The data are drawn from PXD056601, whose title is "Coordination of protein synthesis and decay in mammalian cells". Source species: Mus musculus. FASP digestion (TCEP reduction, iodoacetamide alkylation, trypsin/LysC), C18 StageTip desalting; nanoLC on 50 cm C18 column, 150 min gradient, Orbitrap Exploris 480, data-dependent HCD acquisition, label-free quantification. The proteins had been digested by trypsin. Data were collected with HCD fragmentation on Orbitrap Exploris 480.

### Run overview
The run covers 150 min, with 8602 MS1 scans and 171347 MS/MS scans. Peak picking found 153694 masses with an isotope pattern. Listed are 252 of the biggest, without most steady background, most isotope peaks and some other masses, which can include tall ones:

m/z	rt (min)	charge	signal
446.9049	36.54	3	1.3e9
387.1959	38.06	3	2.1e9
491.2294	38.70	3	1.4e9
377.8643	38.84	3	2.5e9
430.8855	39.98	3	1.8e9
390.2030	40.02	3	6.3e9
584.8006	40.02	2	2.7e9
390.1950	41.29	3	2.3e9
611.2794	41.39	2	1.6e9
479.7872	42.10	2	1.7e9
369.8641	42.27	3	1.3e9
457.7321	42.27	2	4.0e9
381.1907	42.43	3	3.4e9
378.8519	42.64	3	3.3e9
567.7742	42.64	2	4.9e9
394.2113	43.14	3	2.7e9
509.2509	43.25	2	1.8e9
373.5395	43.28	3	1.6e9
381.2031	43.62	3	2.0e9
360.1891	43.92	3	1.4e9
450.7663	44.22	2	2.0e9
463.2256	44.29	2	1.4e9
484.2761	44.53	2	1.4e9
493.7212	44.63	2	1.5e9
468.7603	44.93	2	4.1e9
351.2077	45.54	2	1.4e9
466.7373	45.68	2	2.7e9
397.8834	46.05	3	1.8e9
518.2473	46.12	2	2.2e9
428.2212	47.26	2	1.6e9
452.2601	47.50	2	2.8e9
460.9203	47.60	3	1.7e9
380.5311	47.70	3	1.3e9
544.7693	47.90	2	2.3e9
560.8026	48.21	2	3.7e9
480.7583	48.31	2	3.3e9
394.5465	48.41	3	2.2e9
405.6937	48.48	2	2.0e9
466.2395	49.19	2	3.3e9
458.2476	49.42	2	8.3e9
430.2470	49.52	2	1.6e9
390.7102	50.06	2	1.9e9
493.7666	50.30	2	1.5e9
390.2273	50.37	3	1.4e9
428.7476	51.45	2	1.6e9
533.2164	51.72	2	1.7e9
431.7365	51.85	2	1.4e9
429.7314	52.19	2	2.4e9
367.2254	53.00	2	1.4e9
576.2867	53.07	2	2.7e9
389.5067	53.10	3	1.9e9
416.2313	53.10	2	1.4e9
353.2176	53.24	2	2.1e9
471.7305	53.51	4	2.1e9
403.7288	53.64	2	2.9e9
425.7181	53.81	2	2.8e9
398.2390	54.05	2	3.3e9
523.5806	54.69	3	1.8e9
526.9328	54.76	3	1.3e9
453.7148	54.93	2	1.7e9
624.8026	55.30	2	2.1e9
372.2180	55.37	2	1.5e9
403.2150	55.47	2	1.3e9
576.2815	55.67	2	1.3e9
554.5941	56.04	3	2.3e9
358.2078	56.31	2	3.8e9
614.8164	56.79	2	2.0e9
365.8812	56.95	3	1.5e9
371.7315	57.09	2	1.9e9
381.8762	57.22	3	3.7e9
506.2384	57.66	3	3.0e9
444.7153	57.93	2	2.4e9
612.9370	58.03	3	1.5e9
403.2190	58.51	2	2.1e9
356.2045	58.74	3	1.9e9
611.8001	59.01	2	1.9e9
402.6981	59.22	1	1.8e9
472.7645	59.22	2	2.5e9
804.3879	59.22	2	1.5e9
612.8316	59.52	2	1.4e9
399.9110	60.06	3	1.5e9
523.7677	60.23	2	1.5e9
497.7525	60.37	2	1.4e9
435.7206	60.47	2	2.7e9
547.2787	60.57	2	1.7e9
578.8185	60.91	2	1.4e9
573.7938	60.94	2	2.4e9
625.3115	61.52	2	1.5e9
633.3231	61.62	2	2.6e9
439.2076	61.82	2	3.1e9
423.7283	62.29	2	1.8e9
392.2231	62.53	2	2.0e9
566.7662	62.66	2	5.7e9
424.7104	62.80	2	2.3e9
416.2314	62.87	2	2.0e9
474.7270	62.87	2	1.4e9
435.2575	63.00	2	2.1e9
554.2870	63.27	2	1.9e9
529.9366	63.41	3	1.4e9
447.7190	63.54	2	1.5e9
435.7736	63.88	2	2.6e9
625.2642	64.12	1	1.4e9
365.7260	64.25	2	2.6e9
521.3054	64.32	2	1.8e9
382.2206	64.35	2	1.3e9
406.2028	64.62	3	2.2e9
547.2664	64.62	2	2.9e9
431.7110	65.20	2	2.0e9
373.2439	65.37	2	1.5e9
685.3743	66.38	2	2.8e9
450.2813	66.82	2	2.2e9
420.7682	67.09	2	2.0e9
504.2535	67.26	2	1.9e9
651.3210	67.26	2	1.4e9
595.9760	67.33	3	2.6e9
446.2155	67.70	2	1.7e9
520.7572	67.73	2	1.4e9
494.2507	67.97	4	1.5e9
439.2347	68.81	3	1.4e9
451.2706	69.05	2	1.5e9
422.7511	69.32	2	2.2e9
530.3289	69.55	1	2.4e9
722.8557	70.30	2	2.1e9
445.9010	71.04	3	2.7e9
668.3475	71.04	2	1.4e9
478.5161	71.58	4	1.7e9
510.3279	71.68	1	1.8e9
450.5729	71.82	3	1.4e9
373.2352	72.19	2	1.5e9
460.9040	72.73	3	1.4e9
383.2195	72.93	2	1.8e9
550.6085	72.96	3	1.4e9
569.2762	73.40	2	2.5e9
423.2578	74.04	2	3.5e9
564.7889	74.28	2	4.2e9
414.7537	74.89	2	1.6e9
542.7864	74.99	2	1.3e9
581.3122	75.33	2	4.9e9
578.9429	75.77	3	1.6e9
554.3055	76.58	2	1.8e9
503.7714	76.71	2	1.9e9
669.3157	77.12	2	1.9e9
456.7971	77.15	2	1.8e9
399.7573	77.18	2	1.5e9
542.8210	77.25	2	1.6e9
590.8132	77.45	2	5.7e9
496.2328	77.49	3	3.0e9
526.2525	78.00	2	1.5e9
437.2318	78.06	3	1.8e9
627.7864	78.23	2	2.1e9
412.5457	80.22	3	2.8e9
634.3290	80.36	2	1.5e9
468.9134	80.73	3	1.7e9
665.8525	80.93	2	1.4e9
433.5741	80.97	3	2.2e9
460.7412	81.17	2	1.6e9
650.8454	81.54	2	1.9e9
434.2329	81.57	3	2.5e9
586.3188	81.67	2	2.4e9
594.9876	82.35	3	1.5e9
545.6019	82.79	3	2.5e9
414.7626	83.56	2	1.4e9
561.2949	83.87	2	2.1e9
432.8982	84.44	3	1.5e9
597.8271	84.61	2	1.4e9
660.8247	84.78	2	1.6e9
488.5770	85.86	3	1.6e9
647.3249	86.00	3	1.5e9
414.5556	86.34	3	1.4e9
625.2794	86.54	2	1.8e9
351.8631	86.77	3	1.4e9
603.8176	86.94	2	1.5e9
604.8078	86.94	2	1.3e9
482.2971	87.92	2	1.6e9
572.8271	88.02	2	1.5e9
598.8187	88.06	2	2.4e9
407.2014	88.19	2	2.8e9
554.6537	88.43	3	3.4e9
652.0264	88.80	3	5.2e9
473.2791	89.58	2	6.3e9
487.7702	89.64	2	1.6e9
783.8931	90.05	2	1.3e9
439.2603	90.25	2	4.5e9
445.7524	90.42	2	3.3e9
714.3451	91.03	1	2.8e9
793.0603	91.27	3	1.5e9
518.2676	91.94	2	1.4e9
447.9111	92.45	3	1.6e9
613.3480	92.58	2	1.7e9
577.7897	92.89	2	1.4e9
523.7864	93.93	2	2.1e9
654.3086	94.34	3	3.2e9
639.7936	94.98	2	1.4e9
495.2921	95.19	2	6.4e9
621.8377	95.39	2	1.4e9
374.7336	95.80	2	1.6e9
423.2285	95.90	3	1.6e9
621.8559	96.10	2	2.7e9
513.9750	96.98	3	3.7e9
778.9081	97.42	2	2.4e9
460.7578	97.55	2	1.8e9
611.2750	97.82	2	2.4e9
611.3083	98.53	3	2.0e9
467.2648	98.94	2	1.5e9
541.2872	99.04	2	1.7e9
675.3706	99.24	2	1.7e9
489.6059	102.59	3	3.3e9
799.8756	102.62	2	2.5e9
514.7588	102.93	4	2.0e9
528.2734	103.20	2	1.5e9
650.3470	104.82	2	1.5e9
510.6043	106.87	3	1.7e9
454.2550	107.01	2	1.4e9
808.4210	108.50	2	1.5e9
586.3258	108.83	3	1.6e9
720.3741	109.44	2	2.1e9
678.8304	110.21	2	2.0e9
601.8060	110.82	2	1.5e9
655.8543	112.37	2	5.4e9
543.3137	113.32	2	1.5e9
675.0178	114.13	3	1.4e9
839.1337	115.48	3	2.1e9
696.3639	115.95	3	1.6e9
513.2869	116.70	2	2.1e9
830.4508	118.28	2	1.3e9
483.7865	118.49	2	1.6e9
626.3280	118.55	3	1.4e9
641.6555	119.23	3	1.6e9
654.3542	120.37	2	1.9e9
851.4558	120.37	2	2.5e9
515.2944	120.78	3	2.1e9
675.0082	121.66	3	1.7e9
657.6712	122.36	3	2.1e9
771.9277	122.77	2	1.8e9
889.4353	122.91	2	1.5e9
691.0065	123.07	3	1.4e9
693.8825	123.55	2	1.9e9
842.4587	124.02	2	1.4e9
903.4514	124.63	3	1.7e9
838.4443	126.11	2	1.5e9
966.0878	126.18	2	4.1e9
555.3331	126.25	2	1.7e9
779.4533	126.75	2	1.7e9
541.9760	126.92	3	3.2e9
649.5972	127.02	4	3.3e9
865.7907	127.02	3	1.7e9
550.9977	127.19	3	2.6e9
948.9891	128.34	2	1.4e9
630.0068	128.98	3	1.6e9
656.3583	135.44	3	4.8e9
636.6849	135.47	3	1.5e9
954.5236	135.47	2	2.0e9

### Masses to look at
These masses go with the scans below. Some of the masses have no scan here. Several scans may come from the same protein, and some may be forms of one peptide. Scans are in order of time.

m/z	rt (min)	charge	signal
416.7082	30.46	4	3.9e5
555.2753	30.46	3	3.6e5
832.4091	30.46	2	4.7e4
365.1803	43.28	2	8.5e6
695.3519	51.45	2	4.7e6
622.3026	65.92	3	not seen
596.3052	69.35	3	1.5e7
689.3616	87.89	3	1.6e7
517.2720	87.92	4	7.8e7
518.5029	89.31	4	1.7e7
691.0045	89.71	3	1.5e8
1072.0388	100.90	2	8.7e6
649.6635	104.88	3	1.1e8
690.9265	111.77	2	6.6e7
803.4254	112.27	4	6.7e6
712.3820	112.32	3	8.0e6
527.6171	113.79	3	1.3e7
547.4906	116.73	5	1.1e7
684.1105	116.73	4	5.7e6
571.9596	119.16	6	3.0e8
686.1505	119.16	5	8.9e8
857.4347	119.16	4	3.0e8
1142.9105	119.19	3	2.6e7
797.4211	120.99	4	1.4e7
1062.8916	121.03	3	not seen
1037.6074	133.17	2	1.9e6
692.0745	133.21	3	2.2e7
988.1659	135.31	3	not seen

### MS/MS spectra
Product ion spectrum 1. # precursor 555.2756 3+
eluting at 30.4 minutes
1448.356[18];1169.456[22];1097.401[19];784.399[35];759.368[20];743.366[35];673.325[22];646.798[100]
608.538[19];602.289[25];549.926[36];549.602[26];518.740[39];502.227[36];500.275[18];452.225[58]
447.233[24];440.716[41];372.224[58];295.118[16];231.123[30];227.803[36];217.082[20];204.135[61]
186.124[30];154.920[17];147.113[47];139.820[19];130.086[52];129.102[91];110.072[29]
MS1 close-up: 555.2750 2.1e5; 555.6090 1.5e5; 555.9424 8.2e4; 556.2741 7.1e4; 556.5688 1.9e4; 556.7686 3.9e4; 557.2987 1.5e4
Putative peptide: DETRPGKHDQGAPAGK [0.99]
Source protein: Scm polycomb group protein like 2 (Scml2, B1AVB3)
Fragment assignments:
110.072	imm(H)
129.102	y1-H2O
130.086	y1-NH3
147.113	y1
186.124	y2-H2O
204.135	y2
217.082	a2
372.224	y4
440.716	y9(2+)
452.225	b8-H2O(2+)
500.275	y6
502.227	b4
518.740	b9(2+)
549.602	precursor-NH3(3+)
602.289	b11-H2O(2+)
646.798	b12(2+)
743.366	y8
759.368	b15(2+)
784.399	b7

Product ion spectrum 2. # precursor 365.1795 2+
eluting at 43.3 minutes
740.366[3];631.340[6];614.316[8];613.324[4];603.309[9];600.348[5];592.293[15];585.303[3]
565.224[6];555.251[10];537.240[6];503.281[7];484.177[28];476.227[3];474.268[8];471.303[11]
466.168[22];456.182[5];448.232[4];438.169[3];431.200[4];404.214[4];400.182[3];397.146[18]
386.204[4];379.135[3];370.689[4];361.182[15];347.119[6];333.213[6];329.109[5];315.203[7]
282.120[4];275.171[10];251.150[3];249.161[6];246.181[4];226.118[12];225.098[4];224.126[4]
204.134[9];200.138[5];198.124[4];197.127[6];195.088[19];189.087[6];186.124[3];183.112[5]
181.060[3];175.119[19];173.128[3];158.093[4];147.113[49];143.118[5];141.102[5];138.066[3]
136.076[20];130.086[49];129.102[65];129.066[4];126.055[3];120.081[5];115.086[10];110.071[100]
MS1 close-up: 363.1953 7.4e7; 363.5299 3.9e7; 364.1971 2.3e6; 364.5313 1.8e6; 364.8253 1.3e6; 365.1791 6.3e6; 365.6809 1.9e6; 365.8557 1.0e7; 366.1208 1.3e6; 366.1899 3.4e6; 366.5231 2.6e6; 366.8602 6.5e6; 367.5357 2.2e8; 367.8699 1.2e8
Putative peptide: HGSDSVK [0.99]
Source protein: Nucleoside diphosphate kinase A (Nme1, P15532)
Fragment assignments:
110.071	imm(H)
129.102	y1-H2O
130.086	y1-NH3
147.113	y1
195.088	b2
246.181	y2
282.120	b3
315.203	y3-H2O
333.213	y3
347.119	internal GSDS
379.135	b4-H2O
397.146	b4
456.182	a5
466.168	b5-H2O
484.177	b5
592.293	y6

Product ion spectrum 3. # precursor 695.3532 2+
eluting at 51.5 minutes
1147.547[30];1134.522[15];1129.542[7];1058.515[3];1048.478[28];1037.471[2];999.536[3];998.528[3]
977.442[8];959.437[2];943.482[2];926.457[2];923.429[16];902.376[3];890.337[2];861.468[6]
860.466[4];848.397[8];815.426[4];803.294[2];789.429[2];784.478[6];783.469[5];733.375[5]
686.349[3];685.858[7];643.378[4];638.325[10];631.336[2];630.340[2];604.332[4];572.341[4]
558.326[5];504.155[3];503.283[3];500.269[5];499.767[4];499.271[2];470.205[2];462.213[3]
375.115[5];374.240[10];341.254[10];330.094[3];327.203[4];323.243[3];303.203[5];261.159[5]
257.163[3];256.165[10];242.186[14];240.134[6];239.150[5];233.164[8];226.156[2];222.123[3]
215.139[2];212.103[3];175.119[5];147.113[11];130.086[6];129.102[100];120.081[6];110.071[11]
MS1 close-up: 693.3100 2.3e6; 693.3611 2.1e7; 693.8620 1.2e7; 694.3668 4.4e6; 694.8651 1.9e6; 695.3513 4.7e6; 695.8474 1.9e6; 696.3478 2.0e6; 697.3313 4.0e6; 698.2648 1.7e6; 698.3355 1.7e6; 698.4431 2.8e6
Putative peptide: LFADQGDAPAEKK [0.90]
Source protein: Scm polycomb group protein like 2 (Scml2, B1AVB3)
Fragment assignments:
120.081	imm(F)
129.102	y1-H2O
130.086	y1-NH3
147.113	y1
233.164	a2
261.159	b2
572.341	y5
643.378	y6
686.349	precursor-H2O(2+)
815.426	y8
926.457	y9-NH3
943.482	y9
1058.515	y10
1129.542	y11
Probably co-isolated: IKVAEDETEAGVK (2+), giving b2 242.186, y3 303.203, b3 341.254, y4 374.240, y5 503.283, y6 604.332, y7 733.375, y8 848.397, y9 977.442, y10 1048.478, y11 1147.547

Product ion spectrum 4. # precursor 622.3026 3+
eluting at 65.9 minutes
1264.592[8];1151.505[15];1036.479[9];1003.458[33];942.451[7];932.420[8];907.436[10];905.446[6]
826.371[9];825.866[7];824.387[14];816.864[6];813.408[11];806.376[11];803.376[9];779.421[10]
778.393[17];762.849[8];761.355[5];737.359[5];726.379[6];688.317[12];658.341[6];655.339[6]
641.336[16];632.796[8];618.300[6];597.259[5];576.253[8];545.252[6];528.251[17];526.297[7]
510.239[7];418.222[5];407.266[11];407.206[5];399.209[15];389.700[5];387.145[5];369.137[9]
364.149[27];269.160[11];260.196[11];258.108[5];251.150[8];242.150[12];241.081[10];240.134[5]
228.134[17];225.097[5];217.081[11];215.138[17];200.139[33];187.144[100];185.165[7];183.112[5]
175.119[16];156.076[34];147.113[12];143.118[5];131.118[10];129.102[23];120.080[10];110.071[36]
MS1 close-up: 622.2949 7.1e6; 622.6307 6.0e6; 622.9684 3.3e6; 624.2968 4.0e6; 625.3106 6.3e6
Putative peptide: NIIHGSDSVESAEKEIH [0.99]
Source protein: a variant or close relative of Nucleoside diphosphate kinase A (Nme1, P15532)
Fragment assignments:
110.071	imm(H)
156.076	y1
200.139	a2
228.134	b2
251.150	y2-H2O
269.160	y2
407.206	y7(2+)
526.297	y4
655.339	y5
726.379	y6
737.359	b7
762.849	y14(2+)
806.376	b8-H2O
813.408	y7
824.387	b8
905.446	b9-H2O
942.451	y8

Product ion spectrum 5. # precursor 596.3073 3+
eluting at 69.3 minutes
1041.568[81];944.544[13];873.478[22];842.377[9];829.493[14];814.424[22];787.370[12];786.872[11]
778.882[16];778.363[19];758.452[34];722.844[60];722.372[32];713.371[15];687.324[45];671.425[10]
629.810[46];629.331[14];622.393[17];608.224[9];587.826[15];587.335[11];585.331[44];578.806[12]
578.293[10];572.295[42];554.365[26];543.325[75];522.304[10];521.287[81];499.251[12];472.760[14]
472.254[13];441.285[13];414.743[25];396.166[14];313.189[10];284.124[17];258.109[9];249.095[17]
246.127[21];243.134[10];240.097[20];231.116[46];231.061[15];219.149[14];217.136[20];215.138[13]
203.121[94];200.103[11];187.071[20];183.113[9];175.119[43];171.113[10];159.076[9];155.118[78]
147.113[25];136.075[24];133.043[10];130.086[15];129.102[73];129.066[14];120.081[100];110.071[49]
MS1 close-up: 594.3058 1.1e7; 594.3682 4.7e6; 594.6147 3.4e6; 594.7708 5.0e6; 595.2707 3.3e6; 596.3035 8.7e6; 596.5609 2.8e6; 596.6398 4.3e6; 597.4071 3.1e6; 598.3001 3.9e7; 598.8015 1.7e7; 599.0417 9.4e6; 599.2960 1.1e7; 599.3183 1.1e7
Putative peptide: VMLGETN(deam)PADSKPGTIR [0.90]; else VMLGETNPADSKPGTIR at M+1 [0.10]
Source protein: Nucleoside diphosphate kinase A (Nme1, P15532) (or a close relative)
Fragment assignments for the first candidate:
175.119	y1
203.121	a2
231.116	b2
284.124	internal N(deam)PA
313.189	internal SKP
472.760	y9(2+)
499.251	internal PADSK
521.287	y10(2+)
543.325	y5
578.806	y11(2+)
629.331	y12(2+)
671.425	y6
758.452	y7
873.478	y8
1041.568	y10

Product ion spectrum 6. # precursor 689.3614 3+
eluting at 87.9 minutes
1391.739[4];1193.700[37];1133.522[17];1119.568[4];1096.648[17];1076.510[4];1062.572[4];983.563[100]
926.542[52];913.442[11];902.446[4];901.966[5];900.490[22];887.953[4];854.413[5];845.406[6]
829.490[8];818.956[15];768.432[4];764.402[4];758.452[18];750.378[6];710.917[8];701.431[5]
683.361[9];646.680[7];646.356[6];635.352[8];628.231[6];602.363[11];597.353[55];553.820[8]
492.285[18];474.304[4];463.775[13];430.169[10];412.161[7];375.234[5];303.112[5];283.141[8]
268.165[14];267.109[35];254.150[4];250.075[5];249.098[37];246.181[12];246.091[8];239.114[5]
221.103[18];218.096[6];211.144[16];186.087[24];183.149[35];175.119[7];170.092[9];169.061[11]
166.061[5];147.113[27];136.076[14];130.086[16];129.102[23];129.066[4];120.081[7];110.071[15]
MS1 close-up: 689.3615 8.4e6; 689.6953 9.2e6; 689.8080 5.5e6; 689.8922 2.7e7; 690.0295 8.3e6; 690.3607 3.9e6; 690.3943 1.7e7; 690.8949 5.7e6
Putative peptide: EHYTDLKDRPFFTGLVK [0.90]
Source protein: Nucleoside diphosphate kinase A (Nme1, P15532)
Fragment assignments:
110.071	imm(H)
120.081	imm(F)
129.102	y1-H2O
130.086	y1-NH3
136.076	imm(Y)
147.113	y1
239.114	a2
246.181	y2
249.098	b2-H2O
267.109	b2
412.161	b3-H2O
430.169	b3
628.231	b5-H2O
683.361	precursor-H2O(3+)
710.917	y12(2+)
768.432	y13(2+)
818.956	y14(2+)
845.406	b14-H2O(2+)
854.413	b14(2+)
900.490	y15(2+)
902.446	b15-NH3(2+)
Probably co-isolated: GQPLGPAGVQVSLR (2+), giving y1 175.119, b2 186.087, b3 283.141, y3 375.234, y4 474.304, y5 602.363, y6 701.431, y7 758.452, y8 829.490, y9 926.542, y10 983.563, y11 1096.648, y12 1193.700

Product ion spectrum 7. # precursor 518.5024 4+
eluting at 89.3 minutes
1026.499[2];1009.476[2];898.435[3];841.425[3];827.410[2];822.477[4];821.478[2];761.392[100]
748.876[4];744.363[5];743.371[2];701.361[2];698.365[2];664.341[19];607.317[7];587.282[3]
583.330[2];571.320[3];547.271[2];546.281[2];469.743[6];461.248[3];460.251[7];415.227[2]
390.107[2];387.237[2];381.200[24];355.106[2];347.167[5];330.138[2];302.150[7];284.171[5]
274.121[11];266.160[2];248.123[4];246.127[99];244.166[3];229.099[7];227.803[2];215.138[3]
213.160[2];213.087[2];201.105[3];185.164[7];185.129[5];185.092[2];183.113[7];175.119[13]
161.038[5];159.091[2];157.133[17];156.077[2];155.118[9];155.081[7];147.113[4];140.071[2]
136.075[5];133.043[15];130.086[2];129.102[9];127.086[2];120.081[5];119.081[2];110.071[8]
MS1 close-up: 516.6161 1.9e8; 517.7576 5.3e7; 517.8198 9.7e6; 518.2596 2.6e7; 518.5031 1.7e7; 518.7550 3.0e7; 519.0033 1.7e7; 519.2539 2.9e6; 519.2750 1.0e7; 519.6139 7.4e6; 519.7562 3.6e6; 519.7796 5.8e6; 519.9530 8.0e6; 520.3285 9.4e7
Putative peptide: ALETC(cam)GGDLKQAEDWLHK [0.90]
Source protein: Elongation factor Ts, mitochondrial (Tsfm, Q9CZR8)
Fragment assignments:
110.071	imm(H)
129.102	y1-H2O
130.086	y1-NH3
133.043	imm(C(cam))
147.113	y1
157.133	a2
159.091	imm(W)
185.129	b2
266.160	y2-H2O
284.171	y2
583.330	y4
587.282	b11(2+)
698.365	y5
748.876	y13(2+)
827.410	y6
898.435	y7
1009.476	y8-NH3
1026.499	y8
Probably co-isolated: C(cam)LPGFLGDR (2+), giving y1 175.119, b2 274.121, y3 347.167, y4 460.251, y5 607.317, y6 664.341, y7 761.392

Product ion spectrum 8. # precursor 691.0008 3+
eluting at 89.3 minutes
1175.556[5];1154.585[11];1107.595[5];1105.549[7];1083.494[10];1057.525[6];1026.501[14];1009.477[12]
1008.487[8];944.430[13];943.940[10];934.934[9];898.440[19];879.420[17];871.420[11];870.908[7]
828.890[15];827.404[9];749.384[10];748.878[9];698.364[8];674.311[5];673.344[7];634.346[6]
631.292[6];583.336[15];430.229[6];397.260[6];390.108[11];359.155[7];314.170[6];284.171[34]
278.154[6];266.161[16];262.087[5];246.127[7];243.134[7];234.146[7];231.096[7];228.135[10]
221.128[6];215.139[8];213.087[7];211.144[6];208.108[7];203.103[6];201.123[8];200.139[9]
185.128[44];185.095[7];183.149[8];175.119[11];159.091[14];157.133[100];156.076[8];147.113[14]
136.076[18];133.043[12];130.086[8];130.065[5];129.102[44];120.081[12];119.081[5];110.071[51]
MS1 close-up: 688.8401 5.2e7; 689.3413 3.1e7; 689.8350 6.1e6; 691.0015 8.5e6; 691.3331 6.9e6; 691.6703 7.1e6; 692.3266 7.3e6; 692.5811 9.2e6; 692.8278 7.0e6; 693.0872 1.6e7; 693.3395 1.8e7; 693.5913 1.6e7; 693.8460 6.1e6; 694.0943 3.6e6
The same neutral mass as scan 7, in a different charge state and at about the same time. The peaks in common include scan 7's y1, y2, y4, y5, y6, y7, y8 and y13(2+).
Putative peptide: ALETC(cam)GGDLKQAEDWLHK [0.99]
Source protein: Elongation factor Ts, mitochondrial (Tsfm, Q9CZR8)
Fragment assignments:
110.071	imm(H)
129.102	y1-H2O
130.086	y1-NH3
133.043	imm(C(cam))
147.113	y1
157.133	a2
159.091	imm(W)
185.128	b2
203.103	internal ET-CO
213.087	internal ET-H2O
215.139	internal LE-CO
231.096	internal ET
243.134	internal LE
262.087	internal TC(cam)
266.161	y2-H2O
284.171	y2
314.170	b3
390.108	internal C(cam)GGD
397.260	y3
583.336	y4
634.346	y10(2+)
698.364	y5
748.878	y13(2+)
749.384	y13(2+) 13C
827.404	y6
828.890	y14(2+)
870.908	y15-NH3(2+)
879.420	y15(2+)
898.440	y7
934.934	y16-H2O(2+)
943.940	y16(2+)
1008.487	y8-H2O
1009.477	y8-NH3
1026.501	y8
1154.585	y9

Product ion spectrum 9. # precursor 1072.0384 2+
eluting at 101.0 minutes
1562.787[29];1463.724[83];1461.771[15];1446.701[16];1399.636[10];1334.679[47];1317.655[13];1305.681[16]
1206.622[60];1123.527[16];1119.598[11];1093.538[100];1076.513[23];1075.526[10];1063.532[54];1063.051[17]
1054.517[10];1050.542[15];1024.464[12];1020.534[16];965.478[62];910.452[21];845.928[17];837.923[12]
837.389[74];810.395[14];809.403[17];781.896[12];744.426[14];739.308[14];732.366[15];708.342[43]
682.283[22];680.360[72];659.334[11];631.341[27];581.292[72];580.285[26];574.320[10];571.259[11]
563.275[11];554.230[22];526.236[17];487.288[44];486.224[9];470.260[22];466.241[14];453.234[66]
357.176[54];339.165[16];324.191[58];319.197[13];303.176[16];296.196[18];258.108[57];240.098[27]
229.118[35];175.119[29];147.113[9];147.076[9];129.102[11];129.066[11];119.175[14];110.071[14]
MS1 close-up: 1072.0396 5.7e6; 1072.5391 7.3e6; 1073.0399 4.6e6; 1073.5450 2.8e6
Putative peptide: Q(-nh3)LVEQVEQIQKEQNYQR [0.65]
Source protein: Transmembrane emp24 domain-containing protein 9 (Tmed9, Q99KF1), if the peptide is right
Fragment assignments:
175.119	y1
229.118	internal VE
240.098	internal EQ-H2O
258.108	internal EQ
296.196	a3
303.176	y2
324.191	b3
339.165	internal VEQ-H2O
357.176	internal VEQ
453.234	b4
466.241	y3
470.260	internal LVEQ
580.285	y4
581.292	b5
659.334	y10-NH3(2+)
680.360	b6
708.342	y5
732.366	y11(2+)
781.896	y12(2+)
809.403	b7
837.389	y6
845.928	y13(2+)
910.452	y14(2+)
965.478	y7
1050.542	b9
1063.532	precursor-NH3(2+)
1075.526	y8-H2O
1076.513	y8-NH3
1093.538	y8
1206.622	y9
1317.655	y10-NH3
1334.679	y10
1446.701	y11-NH3
1463.724	y11
1562.787	y12

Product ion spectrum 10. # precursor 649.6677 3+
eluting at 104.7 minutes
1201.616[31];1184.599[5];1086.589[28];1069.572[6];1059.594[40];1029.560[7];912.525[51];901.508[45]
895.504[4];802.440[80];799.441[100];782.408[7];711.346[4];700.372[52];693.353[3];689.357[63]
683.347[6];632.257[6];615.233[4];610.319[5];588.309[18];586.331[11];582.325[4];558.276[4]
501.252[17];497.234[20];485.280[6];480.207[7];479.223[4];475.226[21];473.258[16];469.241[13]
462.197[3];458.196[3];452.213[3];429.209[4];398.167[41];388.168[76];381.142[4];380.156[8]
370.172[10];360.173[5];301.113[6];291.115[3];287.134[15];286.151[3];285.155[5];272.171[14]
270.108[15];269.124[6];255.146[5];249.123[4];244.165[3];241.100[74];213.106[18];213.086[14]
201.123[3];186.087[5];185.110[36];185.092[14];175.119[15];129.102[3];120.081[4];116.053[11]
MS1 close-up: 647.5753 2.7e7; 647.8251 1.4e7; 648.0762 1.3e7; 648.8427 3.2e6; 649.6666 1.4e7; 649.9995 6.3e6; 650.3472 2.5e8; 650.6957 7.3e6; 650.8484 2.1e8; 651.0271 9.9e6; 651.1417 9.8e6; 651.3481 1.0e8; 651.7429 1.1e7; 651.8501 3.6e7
Putative peptide: not identified

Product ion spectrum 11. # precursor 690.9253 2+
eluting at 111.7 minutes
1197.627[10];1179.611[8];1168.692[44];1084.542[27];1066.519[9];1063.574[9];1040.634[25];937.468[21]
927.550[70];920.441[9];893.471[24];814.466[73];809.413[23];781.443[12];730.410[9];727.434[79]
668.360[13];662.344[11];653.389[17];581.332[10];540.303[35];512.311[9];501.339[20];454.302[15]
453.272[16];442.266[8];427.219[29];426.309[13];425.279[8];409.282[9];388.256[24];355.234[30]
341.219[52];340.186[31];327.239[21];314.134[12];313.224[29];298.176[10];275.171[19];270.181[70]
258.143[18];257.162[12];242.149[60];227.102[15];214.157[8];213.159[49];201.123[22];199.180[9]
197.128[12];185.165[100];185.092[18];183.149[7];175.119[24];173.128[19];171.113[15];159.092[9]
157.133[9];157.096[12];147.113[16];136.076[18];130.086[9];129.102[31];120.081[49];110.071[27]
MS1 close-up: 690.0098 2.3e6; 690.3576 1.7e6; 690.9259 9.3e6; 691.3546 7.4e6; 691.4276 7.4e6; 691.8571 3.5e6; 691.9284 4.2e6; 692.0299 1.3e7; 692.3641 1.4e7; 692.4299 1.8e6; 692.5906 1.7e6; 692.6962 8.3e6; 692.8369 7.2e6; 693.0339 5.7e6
Putative peptide: VLGALLSPELIQK [0.75]
Fragment assignments:
129.102	y1-H2O
130.086	y1-NH3
147.113	y1
157.096	internal SP-CO
171.113	internal LG
173.128	internal LS-CO
185.092	internal SP
185.165	a2
201.123	internal LS
213.159	b2
227.102	internal PE
242.149	internal IQ
257.162	y2-H2O
258.143	y2-NH3
270.181	b3
275.171	y2
298.176	internal LSP
313.224	a4
314.134	internal SPE
340.186	internal PEL
341.219	b4
355.234	internal LIQ
388.256	y3
426.309	a5
427.219	internal LSPE
453.272	internal PELI
454.302	b5
501.339	y4
512.311	y9-NH3(2+)
581.332	internal PELIQ
727.434	y6
814.466	y7
927.550	y8
1040.634	y9
1168.692	y11

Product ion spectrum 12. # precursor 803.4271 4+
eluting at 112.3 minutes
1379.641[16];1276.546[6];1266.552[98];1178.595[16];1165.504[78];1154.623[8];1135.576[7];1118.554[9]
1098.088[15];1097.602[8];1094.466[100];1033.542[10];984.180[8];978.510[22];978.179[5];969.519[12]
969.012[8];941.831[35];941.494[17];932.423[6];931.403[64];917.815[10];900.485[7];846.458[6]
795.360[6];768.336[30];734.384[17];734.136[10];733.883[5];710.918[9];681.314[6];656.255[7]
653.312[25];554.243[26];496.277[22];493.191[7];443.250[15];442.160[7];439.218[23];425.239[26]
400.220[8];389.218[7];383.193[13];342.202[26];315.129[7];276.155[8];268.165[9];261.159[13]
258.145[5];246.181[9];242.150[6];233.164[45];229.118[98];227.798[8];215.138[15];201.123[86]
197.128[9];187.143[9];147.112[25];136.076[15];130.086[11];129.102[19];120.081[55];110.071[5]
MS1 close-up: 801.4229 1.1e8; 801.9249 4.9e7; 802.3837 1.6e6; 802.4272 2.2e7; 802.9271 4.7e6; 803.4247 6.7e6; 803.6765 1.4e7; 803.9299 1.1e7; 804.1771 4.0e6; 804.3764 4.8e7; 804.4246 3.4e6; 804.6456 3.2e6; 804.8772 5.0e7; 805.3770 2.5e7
Against scan 6, this peptide measures about 1144.62 Da heavier. Recurring here: that scan's y1, y2, y12(2+) and y15(2+).
Putative peptide: FLQASEDLLKEHYTDLKDRPFFTGLVK [0.90]
Source protein: Nucleoside diphosphate kinase A (Nme1, P15532)
Fragment assignments:
110.071	imm(H)
120.081	imm(F)
129.102	y1-H2O
130.086	y1-NH3
136.076	imm(Y)
147.112	y1
233.164	a2
246.181	y2
261.159	b2
389.218	b3
710.918	y12(2+)
900.485	y15(2+)
917.815	y23(3+)
941.494	y24(3+)
941.831	y24(3+) 13C
969.012	y16(2+)
969.519	y16(2+) 13C
984.180	y25(3+)
1033.542	y17(2+)
Probably co-isolated: DLLTAYYDVDYEK (2+), giving b2 229.118, y2 276.155, b3 342.202, y3 439.218, b4 443.250, y4 554.243, y5 653.312, y6 768.336, y7 931.403, y8 1094.466, y9 1165.504, y10 1266.552, y11 1379.641

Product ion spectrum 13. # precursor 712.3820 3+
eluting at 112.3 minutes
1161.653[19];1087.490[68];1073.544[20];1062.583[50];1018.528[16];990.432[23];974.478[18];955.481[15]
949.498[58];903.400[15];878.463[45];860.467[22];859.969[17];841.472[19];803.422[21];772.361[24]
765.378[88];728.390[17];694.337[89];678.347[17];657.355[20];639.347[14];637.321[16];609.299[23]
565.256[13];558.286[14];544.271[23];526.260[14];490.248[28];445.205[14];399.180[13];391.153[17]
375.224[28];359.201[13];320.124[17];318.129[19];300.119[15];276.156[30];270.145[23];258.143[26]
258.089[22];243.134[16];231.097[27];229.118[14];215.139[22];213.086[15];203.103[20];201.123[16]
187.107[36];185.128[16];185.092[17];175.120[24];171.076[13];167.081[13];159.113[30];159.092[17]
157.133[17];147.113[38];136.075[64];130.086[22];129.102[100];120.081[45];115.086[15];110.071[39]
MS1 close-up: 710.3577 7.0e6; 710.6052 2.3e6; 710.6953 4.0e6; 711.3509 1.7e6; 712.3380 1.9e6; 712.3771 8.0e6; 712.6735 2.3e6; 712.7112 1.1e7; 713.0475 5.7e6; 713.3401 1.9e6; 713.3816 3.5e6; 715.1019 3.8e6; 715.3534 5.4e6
Putative peptide: VSTELGSGDKVLALAGFDVEK [0.99]
Source protein: Protein LZIC (Lzic, Q8K3C3)
Fragment assignments:
120.081	imm(F)
129.102	y1-H2O
130.086	y1-NH3
147.113	y1
157.133	internal LA-CO
159.113	a2
185.128	internal LA
187.107	b2
201.123	internal VE-CO
203.103	internal TE-CO
213.086	internal TE-H2O
215.139	internal EL-CO
229.118	internal VE
231.097	internal TE
243.134	internal EL
258.143	y2-H2O
270.145	b3-H2O
276.156	y2
300.119	internal STE-H2O
318.129	internal STE
320.124	internal GFD
375.224	y3
490.248	y4
637.321	y5
694.337	y6
765.378	y7
803.422	y16(2+)
859.969	y17(2+)
860.467	y17(2+) 13C
878.463	y8
949.498	y9
974.478	b10
1018.528	y20(2+)
1062.583	y10
1073.544	b11
1161.653	y11

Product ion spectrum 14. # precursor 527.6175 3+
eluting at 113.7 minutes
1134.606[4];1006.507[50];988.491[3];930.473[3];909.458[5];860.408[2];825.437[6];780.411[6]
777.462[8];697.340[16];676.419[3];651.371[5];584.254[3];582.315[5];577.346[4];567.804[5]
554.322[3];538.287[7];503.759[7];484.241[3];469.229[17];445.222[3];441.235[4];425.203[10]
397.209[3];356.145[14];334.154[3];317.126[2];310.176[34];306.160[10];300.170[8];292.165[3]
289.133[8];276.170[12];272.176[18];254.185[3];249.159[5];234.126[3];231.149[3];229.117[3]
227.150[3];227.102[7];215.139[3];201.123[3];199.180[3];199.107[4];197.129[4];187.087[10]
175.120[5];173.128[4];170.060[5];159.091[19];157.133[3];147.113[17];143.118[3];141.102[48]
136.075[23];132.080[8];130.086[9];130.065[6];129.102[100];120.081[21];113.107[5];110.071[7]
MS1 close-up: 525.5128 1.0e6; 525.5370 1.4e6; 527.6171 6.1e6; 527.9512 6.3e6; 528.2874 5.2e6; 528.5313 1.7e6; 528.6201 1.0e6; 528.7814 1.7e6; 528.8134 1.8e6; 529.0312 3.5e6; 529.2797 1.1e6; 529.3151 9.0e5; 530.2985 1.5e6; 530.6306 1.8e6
Putative peptide: LWFKPEELIDYK [0.98]
Source protein: a variant or close relative of Nucleoside diphosphate kinase A (Nme1, P15532)
Fragment assignments:
120.081	imm(F)
129.102	y1-H2O
130.086	y1-NH3
136.075	imm(Y)
147.113	y1
159.091	imm(W)
199.107	internal PE-CO
201.123	internal ID-CO
227.102	internal PE
229.117	internal ID
272.176	a2
276.170	internal FK
292.165	y2-H2O
300.170	b2
306.160	internal WF-CO
310.176	y2
334.154	internal WF
356.145	internal PEE
425.203	y3
469.229	internal PEEL
484.241	internal KPEE
503.759	y8(2+)
538.287	y4
567.804	y9(2+)
582.315	internal PEELI
651.371	y5
697.340	internal PEELID
780.411	y6
909.458	y7
930.473	b7
988.491	y8-H2O
1006.507	y8
1134.606	y9

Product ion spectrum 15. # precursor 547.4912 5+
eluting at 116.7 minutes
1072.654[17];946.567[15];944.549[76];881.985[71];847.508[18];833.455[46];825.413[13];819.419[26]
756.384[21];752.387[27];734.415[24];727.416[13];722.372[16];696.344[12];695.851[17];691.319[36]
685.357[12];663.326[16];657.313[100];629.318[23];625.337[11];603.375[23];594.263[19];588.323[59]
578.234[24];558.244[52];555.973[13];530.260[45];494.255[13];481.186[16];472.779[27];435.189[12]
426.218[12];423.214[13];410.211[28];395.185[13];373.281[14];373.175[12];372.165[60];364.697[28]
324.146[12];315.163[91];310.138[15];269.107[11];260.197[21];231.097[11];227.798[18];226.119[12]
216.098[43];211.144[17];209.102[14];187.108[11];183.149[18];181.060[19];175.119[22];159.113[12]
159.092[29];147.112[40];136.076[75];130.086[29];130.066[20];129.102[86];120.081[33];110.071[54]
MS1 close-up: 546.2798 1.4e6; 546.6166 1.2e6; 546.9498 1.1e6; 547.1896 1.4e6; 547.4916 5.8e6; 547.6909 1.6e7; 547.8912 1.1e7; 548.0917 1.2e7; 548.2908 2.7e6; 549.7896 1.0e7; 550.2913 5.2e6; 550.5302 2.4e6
Putative peptide: YAHWVVSQPPDMHLKPLMTELLK [0.99]
Source protein: Transportin-2 (Tnpo2, Q99LG2)
Fragment assignments:
110.071	imm(H)
129.102	y1-H2O
130.086	y1-NH3
136.076	imm(Y)
147.112	y1
159.092	imm(W)
159.113	internal VS-CO
183.149	internal PL-CO
187.108	internal VS
209.102	internal AH
211.144	internal PL
216.098	internal SQ
226.119	internal QP
231.097	internal TE
260.197	y2
269.107	internal MH
310.138	internal PPD
315.163	internal VSQ
324.146	internal HW
372.165	b3
373.281	y3
395.185	internal AHW
423.214	internal HWV
472.779	y8(2+)
481.186	internal PDMH
555.973	y14(3+)
558.244	b4
588.323	y15(3+)
603.375	y5
629.318	a5
657.313	b5
685.357	internal PLMTEL
691.319	internal PPDMHL
727.416	y12(2+)
734.415	y6
756.384	b6
825.413	b21(3+)
833.455	y14(2+)
847.508	y7
881.985	y15(2+)
944.549	y8
1072.654	y9

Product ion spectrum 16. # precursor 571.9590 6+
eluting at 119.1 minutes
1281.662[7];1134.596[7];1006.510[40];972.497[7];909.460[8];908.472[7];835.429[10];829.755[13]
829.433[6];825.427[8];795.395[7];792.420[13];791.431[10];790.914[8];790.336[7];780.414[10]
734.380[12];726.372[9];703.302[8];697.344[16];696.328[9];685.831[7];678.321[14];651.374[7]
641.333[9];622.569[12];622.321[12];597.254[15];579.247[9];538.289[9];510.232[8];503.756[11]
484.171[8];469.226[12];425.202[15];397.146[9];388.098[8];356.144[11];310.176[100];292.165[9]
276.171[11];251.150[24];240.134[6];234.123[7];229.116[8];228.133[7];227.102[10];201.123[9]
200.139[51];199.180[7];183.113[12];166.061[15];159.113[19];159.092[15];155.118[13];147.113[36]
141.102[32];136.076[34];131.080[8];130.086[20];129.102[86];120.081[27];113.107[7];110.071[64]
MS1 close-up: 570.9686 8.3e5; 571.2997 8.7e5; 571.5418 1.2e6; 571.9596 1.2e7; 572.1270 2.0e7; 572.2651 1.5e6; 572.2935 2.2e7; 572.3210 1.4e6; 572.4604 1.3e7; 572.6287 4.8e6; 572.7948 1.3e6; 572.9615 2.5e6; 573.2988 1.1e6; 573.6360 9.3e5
Compared with scan 14, this peptide measures about 1845.88 Da heavier. Recurring here: scan 14's y3, y4, y5, y6, y7, y8, y8(2+) and y9.
Putative peptide: NIIHGSDSVESAEKEIHLWFKPEELIDYK [0.99]
Source protein: a variant or close relative of Nucleoside diphosphate kinase A (Nme1, P15532)
Fragment assignments:
110.071	imm(H)
120.081	imm(F)
129.102	y1-H2O
130.086	y1-NH3
136.076	imm(Y)
147.113	y1
159.092	imm(W)
200.139	a2
201.123	internal VE-CO
227.102	internal PE
228.133	b2
229.116	internal VE
251.150	internal IH
276.171	internal FK
292.165	y2-H2O
310.176	y2
356.144	internal PEE
397.146	internal HGSD
425.202	y3
469.226	internal PEEL
503.756	y8(2+)
538.289	y4
622.321	b6
641.333	y10(2+)
651.374	y5
697.344	internal PEELID
734.380	y11(2+)
780.414	y6
790.914	y12(2+)
792.420	y19(3+)
835.429	y20(3+)
909.460	y7
1006.510	y8
1134.596	y9
1281.662	y10

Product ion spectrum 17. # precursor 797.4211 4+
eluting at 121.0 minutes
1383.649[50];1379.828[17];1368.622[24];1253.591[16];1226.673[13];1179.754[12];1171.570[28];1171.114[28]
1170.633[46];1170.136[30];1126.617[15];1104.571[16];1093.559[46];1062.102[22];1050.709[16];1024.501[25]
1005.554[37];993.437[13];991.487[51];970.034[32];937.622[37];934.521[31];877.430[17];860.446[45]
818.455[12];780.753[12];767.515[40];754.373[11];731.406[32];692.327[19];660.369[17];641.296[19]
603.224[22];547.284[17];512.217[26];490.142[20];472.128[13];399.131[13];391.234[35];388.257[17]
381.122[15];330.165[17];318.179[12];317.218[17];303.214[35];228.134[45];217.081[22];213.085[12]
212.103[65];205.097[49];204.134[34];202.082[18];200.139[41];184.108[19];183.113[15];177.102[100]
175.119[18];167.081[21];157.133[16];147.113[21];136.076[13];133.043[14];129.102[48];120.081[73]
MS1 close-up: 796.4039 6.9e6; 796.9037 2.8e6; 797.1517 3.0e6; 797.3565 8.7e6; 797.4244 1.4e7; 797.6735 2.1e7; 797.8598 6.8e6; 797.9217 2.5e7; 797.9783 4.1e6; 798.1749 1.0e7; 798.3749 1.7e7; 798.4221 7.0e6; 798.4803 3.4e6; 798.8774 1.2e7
Putative peptide: GFLNSSELSELAAGPDREGSLKDQLALAIGK [0.90]
Source protein: Elongation factor Ts, mitochondrial (Tsfm, Q9CZR8)
Fragment assignments:
120.081	imm(F)
129.102	y1-H2O
147.113	y1
177.102	a2
204.134	y2
205.097	b2
317.218	y3
318.179	b3
330.165	internal SEL
388.257	y4
934.521	y18(2+)
970.034	y19(2+)
1005.554	y20(2+)
1062.102	y21(2+)
1126.617	y22(2+)
1170.136	y23(2+)
1170.633	y23(2+) 13C
1226.673	y24(2+)
Probably co-isolated: NLDC(cam)PELISEFMK (2+), giving b2 228.134, y5 641.296, y9 1093.559, y10 1253.591, y11 1368.622

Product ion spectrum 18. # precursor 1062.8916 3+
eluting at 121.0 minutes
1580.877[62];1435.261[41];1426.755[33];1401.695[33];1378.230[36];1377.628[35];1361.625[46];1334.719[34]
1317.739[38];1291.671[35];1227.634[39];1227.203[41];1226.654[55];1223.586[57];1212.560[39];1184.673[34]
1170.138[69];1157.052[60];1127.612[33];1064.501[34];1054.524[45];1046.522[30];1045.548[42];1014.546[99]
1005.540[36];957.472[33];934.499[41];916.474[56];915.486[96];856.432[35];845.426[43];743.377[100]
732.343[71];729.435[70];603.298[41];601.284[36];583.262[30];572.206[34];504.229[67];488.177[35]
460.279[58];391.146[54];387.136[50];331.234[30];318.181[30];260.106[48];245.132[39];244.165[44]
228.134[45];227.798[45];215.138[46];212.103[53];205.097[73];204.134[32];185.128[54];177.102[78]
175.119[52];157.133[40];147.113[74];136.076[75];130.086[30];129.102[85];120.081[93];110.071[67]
The same neutral mass as scan 17, in a different charge state and at about the same time. Recurring here: scan 17's b2, b3, y1, y2, y18(2+), y20(2+), y23(2+) and y24(2+).
Putative peptide: GFLNSSELSELAAGPDREGSLKDQLALAIGK [0.90]
Source protein: Elongation factor Ts, mitochondrial (Tsfm, Q9CZR8)
Fragment assignments:
120.081	imm(F)
129.102	y1-H2O
130.086	y1-NH3
147.113	y1
177.102	a2
204.134	y2
205.097	b2
318.181	b3
934.499	y18(2+)
1005.540	y20(2+)
1064.501	b10
1170.138	y23(2+)
1226.654	y24(2+)
1334.719	y26(2+)
1378.230	y27(2+)
1426.755	y28-NH3(2+)
1435.261	y28(2+)

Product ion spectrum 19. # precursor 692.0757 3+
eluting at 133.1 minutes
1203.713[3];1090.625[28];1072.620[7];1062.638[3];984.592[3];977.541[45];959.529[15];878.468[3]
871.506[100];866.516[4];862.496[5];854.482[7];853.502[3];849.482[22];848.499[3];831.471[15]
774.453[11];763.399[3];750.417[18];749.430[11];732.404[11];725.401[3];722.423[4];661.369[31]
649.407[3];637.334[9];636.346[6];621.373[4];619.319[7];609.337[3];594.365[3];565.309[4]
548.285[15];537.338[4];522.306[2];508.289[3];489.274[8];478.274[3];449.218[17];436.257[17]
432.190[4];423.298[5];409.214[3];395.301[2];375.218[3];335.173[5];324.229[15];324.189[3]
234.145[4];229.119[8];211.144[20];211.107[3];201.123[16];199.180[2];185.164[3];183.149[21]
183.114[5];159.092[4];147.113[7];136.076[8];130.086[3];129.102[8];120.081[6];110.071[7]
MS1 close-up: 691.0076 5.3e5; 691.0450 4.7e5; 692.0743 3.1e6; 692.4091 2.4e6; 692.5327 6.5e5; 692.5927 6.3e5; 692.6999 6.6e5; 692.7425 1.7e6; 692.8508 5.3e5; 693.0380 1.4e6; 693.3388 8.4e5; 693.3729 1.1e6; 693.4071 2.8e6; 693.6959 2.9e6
Putative peptide: EVLASHLVQLIPILVNGMK [0.99]
Source protein: Transportin-2 (Tnpo2, Q99LG2)
Fragment assignments:
110.071	imm(H)
129.102	y1-H2O
130.086	y1-NH3
147.113	y1
183.149	internal IP-CO
201.123	a2
211.107	b2-H2O
211.144	internal IP
229.119	b2
324.189	b3-H2O
324.229	internal LIP
335.173	y3
423.298	internal PILV
432.190	y4-NH3
436.257	y8(2+)
449.218	y4
478.274	internal HLVQ
489.274	b9(2+)
537.338	internal PILVN
548.285	y5
609.337	a6
619.319	b6-H2O
637.334	b6
661.369	y6
722.423	a7
732.404	b7-H2O
750.417	b7
774.453	y7
831.471	b8-H2O
849.482	b8
854.482	y8-NH3
871.506	y8
959.529	b9-H2O
977.541	b9
984.592	y9
1072.620	b10-H2O
1090.625	b10
1203.713	b11

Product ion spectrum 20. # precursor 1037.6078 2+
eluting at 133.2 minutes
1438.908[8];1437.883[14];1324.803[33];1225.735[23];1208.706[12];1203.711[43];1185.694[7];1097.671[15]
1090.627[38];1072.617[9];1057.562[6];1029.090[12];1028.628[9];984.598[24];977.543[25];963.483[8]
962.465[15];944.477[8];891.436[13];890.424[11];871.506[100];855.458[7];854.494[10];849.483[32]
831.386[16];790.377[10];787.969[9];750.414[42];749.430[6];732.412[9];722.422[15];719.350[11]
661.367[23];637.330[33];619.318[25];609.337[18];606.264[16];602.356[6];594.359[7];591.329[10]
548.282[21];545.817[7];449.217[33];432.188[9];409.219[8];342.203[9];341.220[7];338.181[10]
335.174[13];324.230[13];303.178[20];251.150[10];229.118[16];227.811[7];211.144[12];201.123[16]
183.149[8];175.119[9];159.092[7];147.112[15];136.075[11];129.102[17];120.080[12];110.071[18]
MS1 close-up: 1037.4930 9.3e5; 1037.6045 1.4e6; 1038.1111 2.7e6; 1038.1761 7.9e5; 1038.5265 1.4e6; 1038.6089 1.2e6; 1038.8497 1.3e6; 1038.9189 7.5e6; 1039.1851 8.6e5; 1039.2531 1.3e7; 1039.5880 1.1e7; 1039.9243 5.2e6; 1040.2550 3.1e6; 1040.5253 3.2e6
The same neutral mass as scan 19, at another charge and at about the same time. Shared peaks include scan 19's b11, y1, y3, y4, y5, y6, y8 and y9.
Putative peptide: EVLASHLVQLIPILVNGMK [0.99]
Source protein: Transportin-2 (Tnpo2, Q99LG2)
Fragment assignments:
110.071	imm(H)
129.102	y1-H2O
147.112	y1
183.149	internal IP-CO
201.123	a2
211.144	internal IP
229.118	b2
251.150	internal HL
324.230	internal LIP
335.174	y3
338.181	internal SHL
341.220	internal LVQ
342.203	b3
409.219	internal LASH
432.188	y4-NH3
449.217	y4
545.817	b10(2+)
548.282	y5
594.359	internal PILVNG
602.356	b11(2+)
609.337	a6
619.318	b6-H2O
637.330	b6
661.367	y6
722.422	a7
732.412	b7-H2O
750.414	b7
787.969	y14(2+)
849.483	b8
871.506	y8
977.543	b9
984.598	y9
1029.090	precursor-NH3(2+)
1072.617	b10-H2O
1090.627	b10
1097.671	y10
1185.694	b11-H2O
1203.711	b11
1208.706	y11-NH3
1225.735	y11
1324.803	y12
1437.883	y13

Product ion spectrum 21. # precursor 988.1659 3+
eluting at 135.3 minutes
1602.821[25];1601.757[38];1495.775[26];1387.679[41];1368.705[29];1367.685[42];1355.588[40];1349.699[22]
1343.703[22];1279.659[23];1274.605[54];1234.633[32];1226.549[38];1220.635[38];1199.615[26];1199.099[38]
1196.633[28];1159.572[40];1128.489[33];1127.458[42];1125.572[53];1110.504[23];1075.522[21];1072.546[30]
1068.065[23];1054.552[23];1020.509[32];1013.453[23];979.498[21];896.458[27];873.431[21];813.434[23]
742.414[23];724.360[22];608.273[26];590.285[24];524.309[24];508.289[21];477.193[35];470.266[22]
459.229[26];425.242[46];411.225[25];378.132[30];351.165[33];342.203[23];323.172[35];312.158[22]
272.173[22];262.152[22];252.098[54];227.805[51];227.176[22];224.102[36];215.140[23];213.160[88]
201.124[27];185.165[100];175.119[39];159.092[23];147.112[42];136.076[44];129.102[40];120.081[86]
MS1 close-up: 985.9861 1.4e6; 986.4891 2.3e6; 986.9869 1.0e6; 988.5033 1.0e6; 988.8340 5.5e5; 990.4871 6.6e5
Putative peptide: EGLIGLLQEGNTAVLVEVNC(cam)ETDFVSR [0.90]
Source protein: Elongation factor Ts, mitochondrial (Tsfm, Q9CZR8)
Fragment assignments:
120.081	imm(F)
175.119	y1
262.152	y2
312.158	y5(2+)
470.266	b5
508.289	y4
724.360	y6
1013.453	y8
1127.458	y9
1226.549	y10
1279.659	b13-NH3
1355.588	y11
Probably co-isolated: VLETVFDDVIMVDVLDSGDSAHLTLMK (3+), giving y1 147.112, b2 213.160, b3 342.203, y10 1072.546, y11 1159.572, y12 1274.605

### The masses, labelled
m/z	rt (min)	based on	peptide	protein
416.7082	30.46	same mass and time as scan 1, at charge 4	DETRPGKHDQGAPAGK	Scml2
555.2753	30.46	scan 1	DETRPGKHDQGAPAGK	Scml2
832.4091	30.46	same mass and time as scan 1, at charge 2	DETRPGKHDQGAPAGK	Scml2
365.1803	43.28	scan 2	HGSDSVK	Nme1
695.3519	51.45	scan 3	LFADQGDAPAEKK	Scml2
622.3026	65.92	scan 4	NIIHGSDSVESAEKEIH	a variant or close relative of Nme1
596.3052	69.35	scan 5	VMLGETN(deam)PADSKPGTIR	Nme1 (or a close relative)
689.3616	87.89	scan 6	EHYTDLKDRPFFTGLVK	Nme1
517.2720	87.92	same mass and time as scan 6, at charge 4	EHYTDLKDRPFFTGLVK	Nme1
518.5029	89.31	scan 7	ALETC(cam)GGDLKQAEDWLHK	Tsfm
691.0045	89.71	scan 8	ALETC(cam)GGDLKQAEDWLHK	Tsfm
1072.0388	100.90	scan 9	Q(-nh3)LVEQVEQIQKEQNYQR (uncertain)	Tmed9, if the peptide is right
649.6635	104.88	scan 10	unlabelled	-
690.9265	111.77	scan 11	VLGALLSPELIQK (uncertain)	-
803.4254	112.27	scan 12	FLQASEDLLKEHYTDLKDRPFFTGLVK	Nme1
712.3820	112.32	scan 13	VSTELGSGDKVLALAGFDVEK	Lzic
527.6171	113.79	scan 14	LWFKPEELIDYK	a variant or close relative of Nme1
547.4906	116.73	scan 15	YAHWVVSQPPDMHLKPLMTELLK	Tnpo2
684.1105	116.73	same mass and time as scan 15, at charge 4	YAHWVVSQPPDMHLKPLMTELLK	Tnpo2
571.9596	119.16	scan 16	NIIHGSDSVESAEKEIHLWFKPEELIDYK	a variant or close relative of Nme1
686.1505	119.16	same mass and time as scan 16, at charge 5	NIIHGSDSVESAEKEIHLWFKPEELIDYK	a variant or close relative of Nme1
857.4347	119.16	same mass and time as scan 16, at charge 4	NIIHGSDSVESAEKEIHLWFKPEELIDYK	a variant or close relative of Nme1
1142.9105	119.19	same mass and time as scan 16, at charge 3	NIIHGSDSVESAEKEIHLWFKPEELIDYK	a variant or close relative of Nme1
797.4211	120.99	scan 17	GFLNSSELSELAAGPDREGSLKDQLALAIGK	Tsfm
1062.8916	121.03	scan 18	GFLNSSELSELAAGPDREGSLKDQLALAIGK	Tsfm
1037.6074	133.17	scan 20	EVLASHLVQLIPILVNGMK	Tnpo2
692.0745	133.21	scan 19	EVLASHLVQLIPILVNGMK	Tnpo2
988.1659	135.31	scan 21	EGLIGLLQEGNTAVLVEVNC(cam)ETDFVSR	Tsfm

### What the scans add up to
- Scans 1 and 3: 2 peptides of Scm polycomb group protein like 2 (Scml2, B1AVB3). These scans cover residues 313-328 and 373-385 of its 969 residues.
- Scans 2, 4, 5, 6, 12, 14 and 16: 7 peptides of Nucleoside diphosphate kinase A (Nme1, P15532) or of its close relatives.
- Scans 7, 8, 17, 18 and 21: 3 peptides of Elongation factor Ts, mitochondrial (Tsfm, Q9CZR8). These scans cover residues 66-83, 103-129 and 161-191 of its 324 residues.
- Scans 15, 19 and 20: 2 peptides of Transportin-2 (Tnpo2, Q99LG2). These scans cover residues 289-307 and 462-484 of its 887 residues.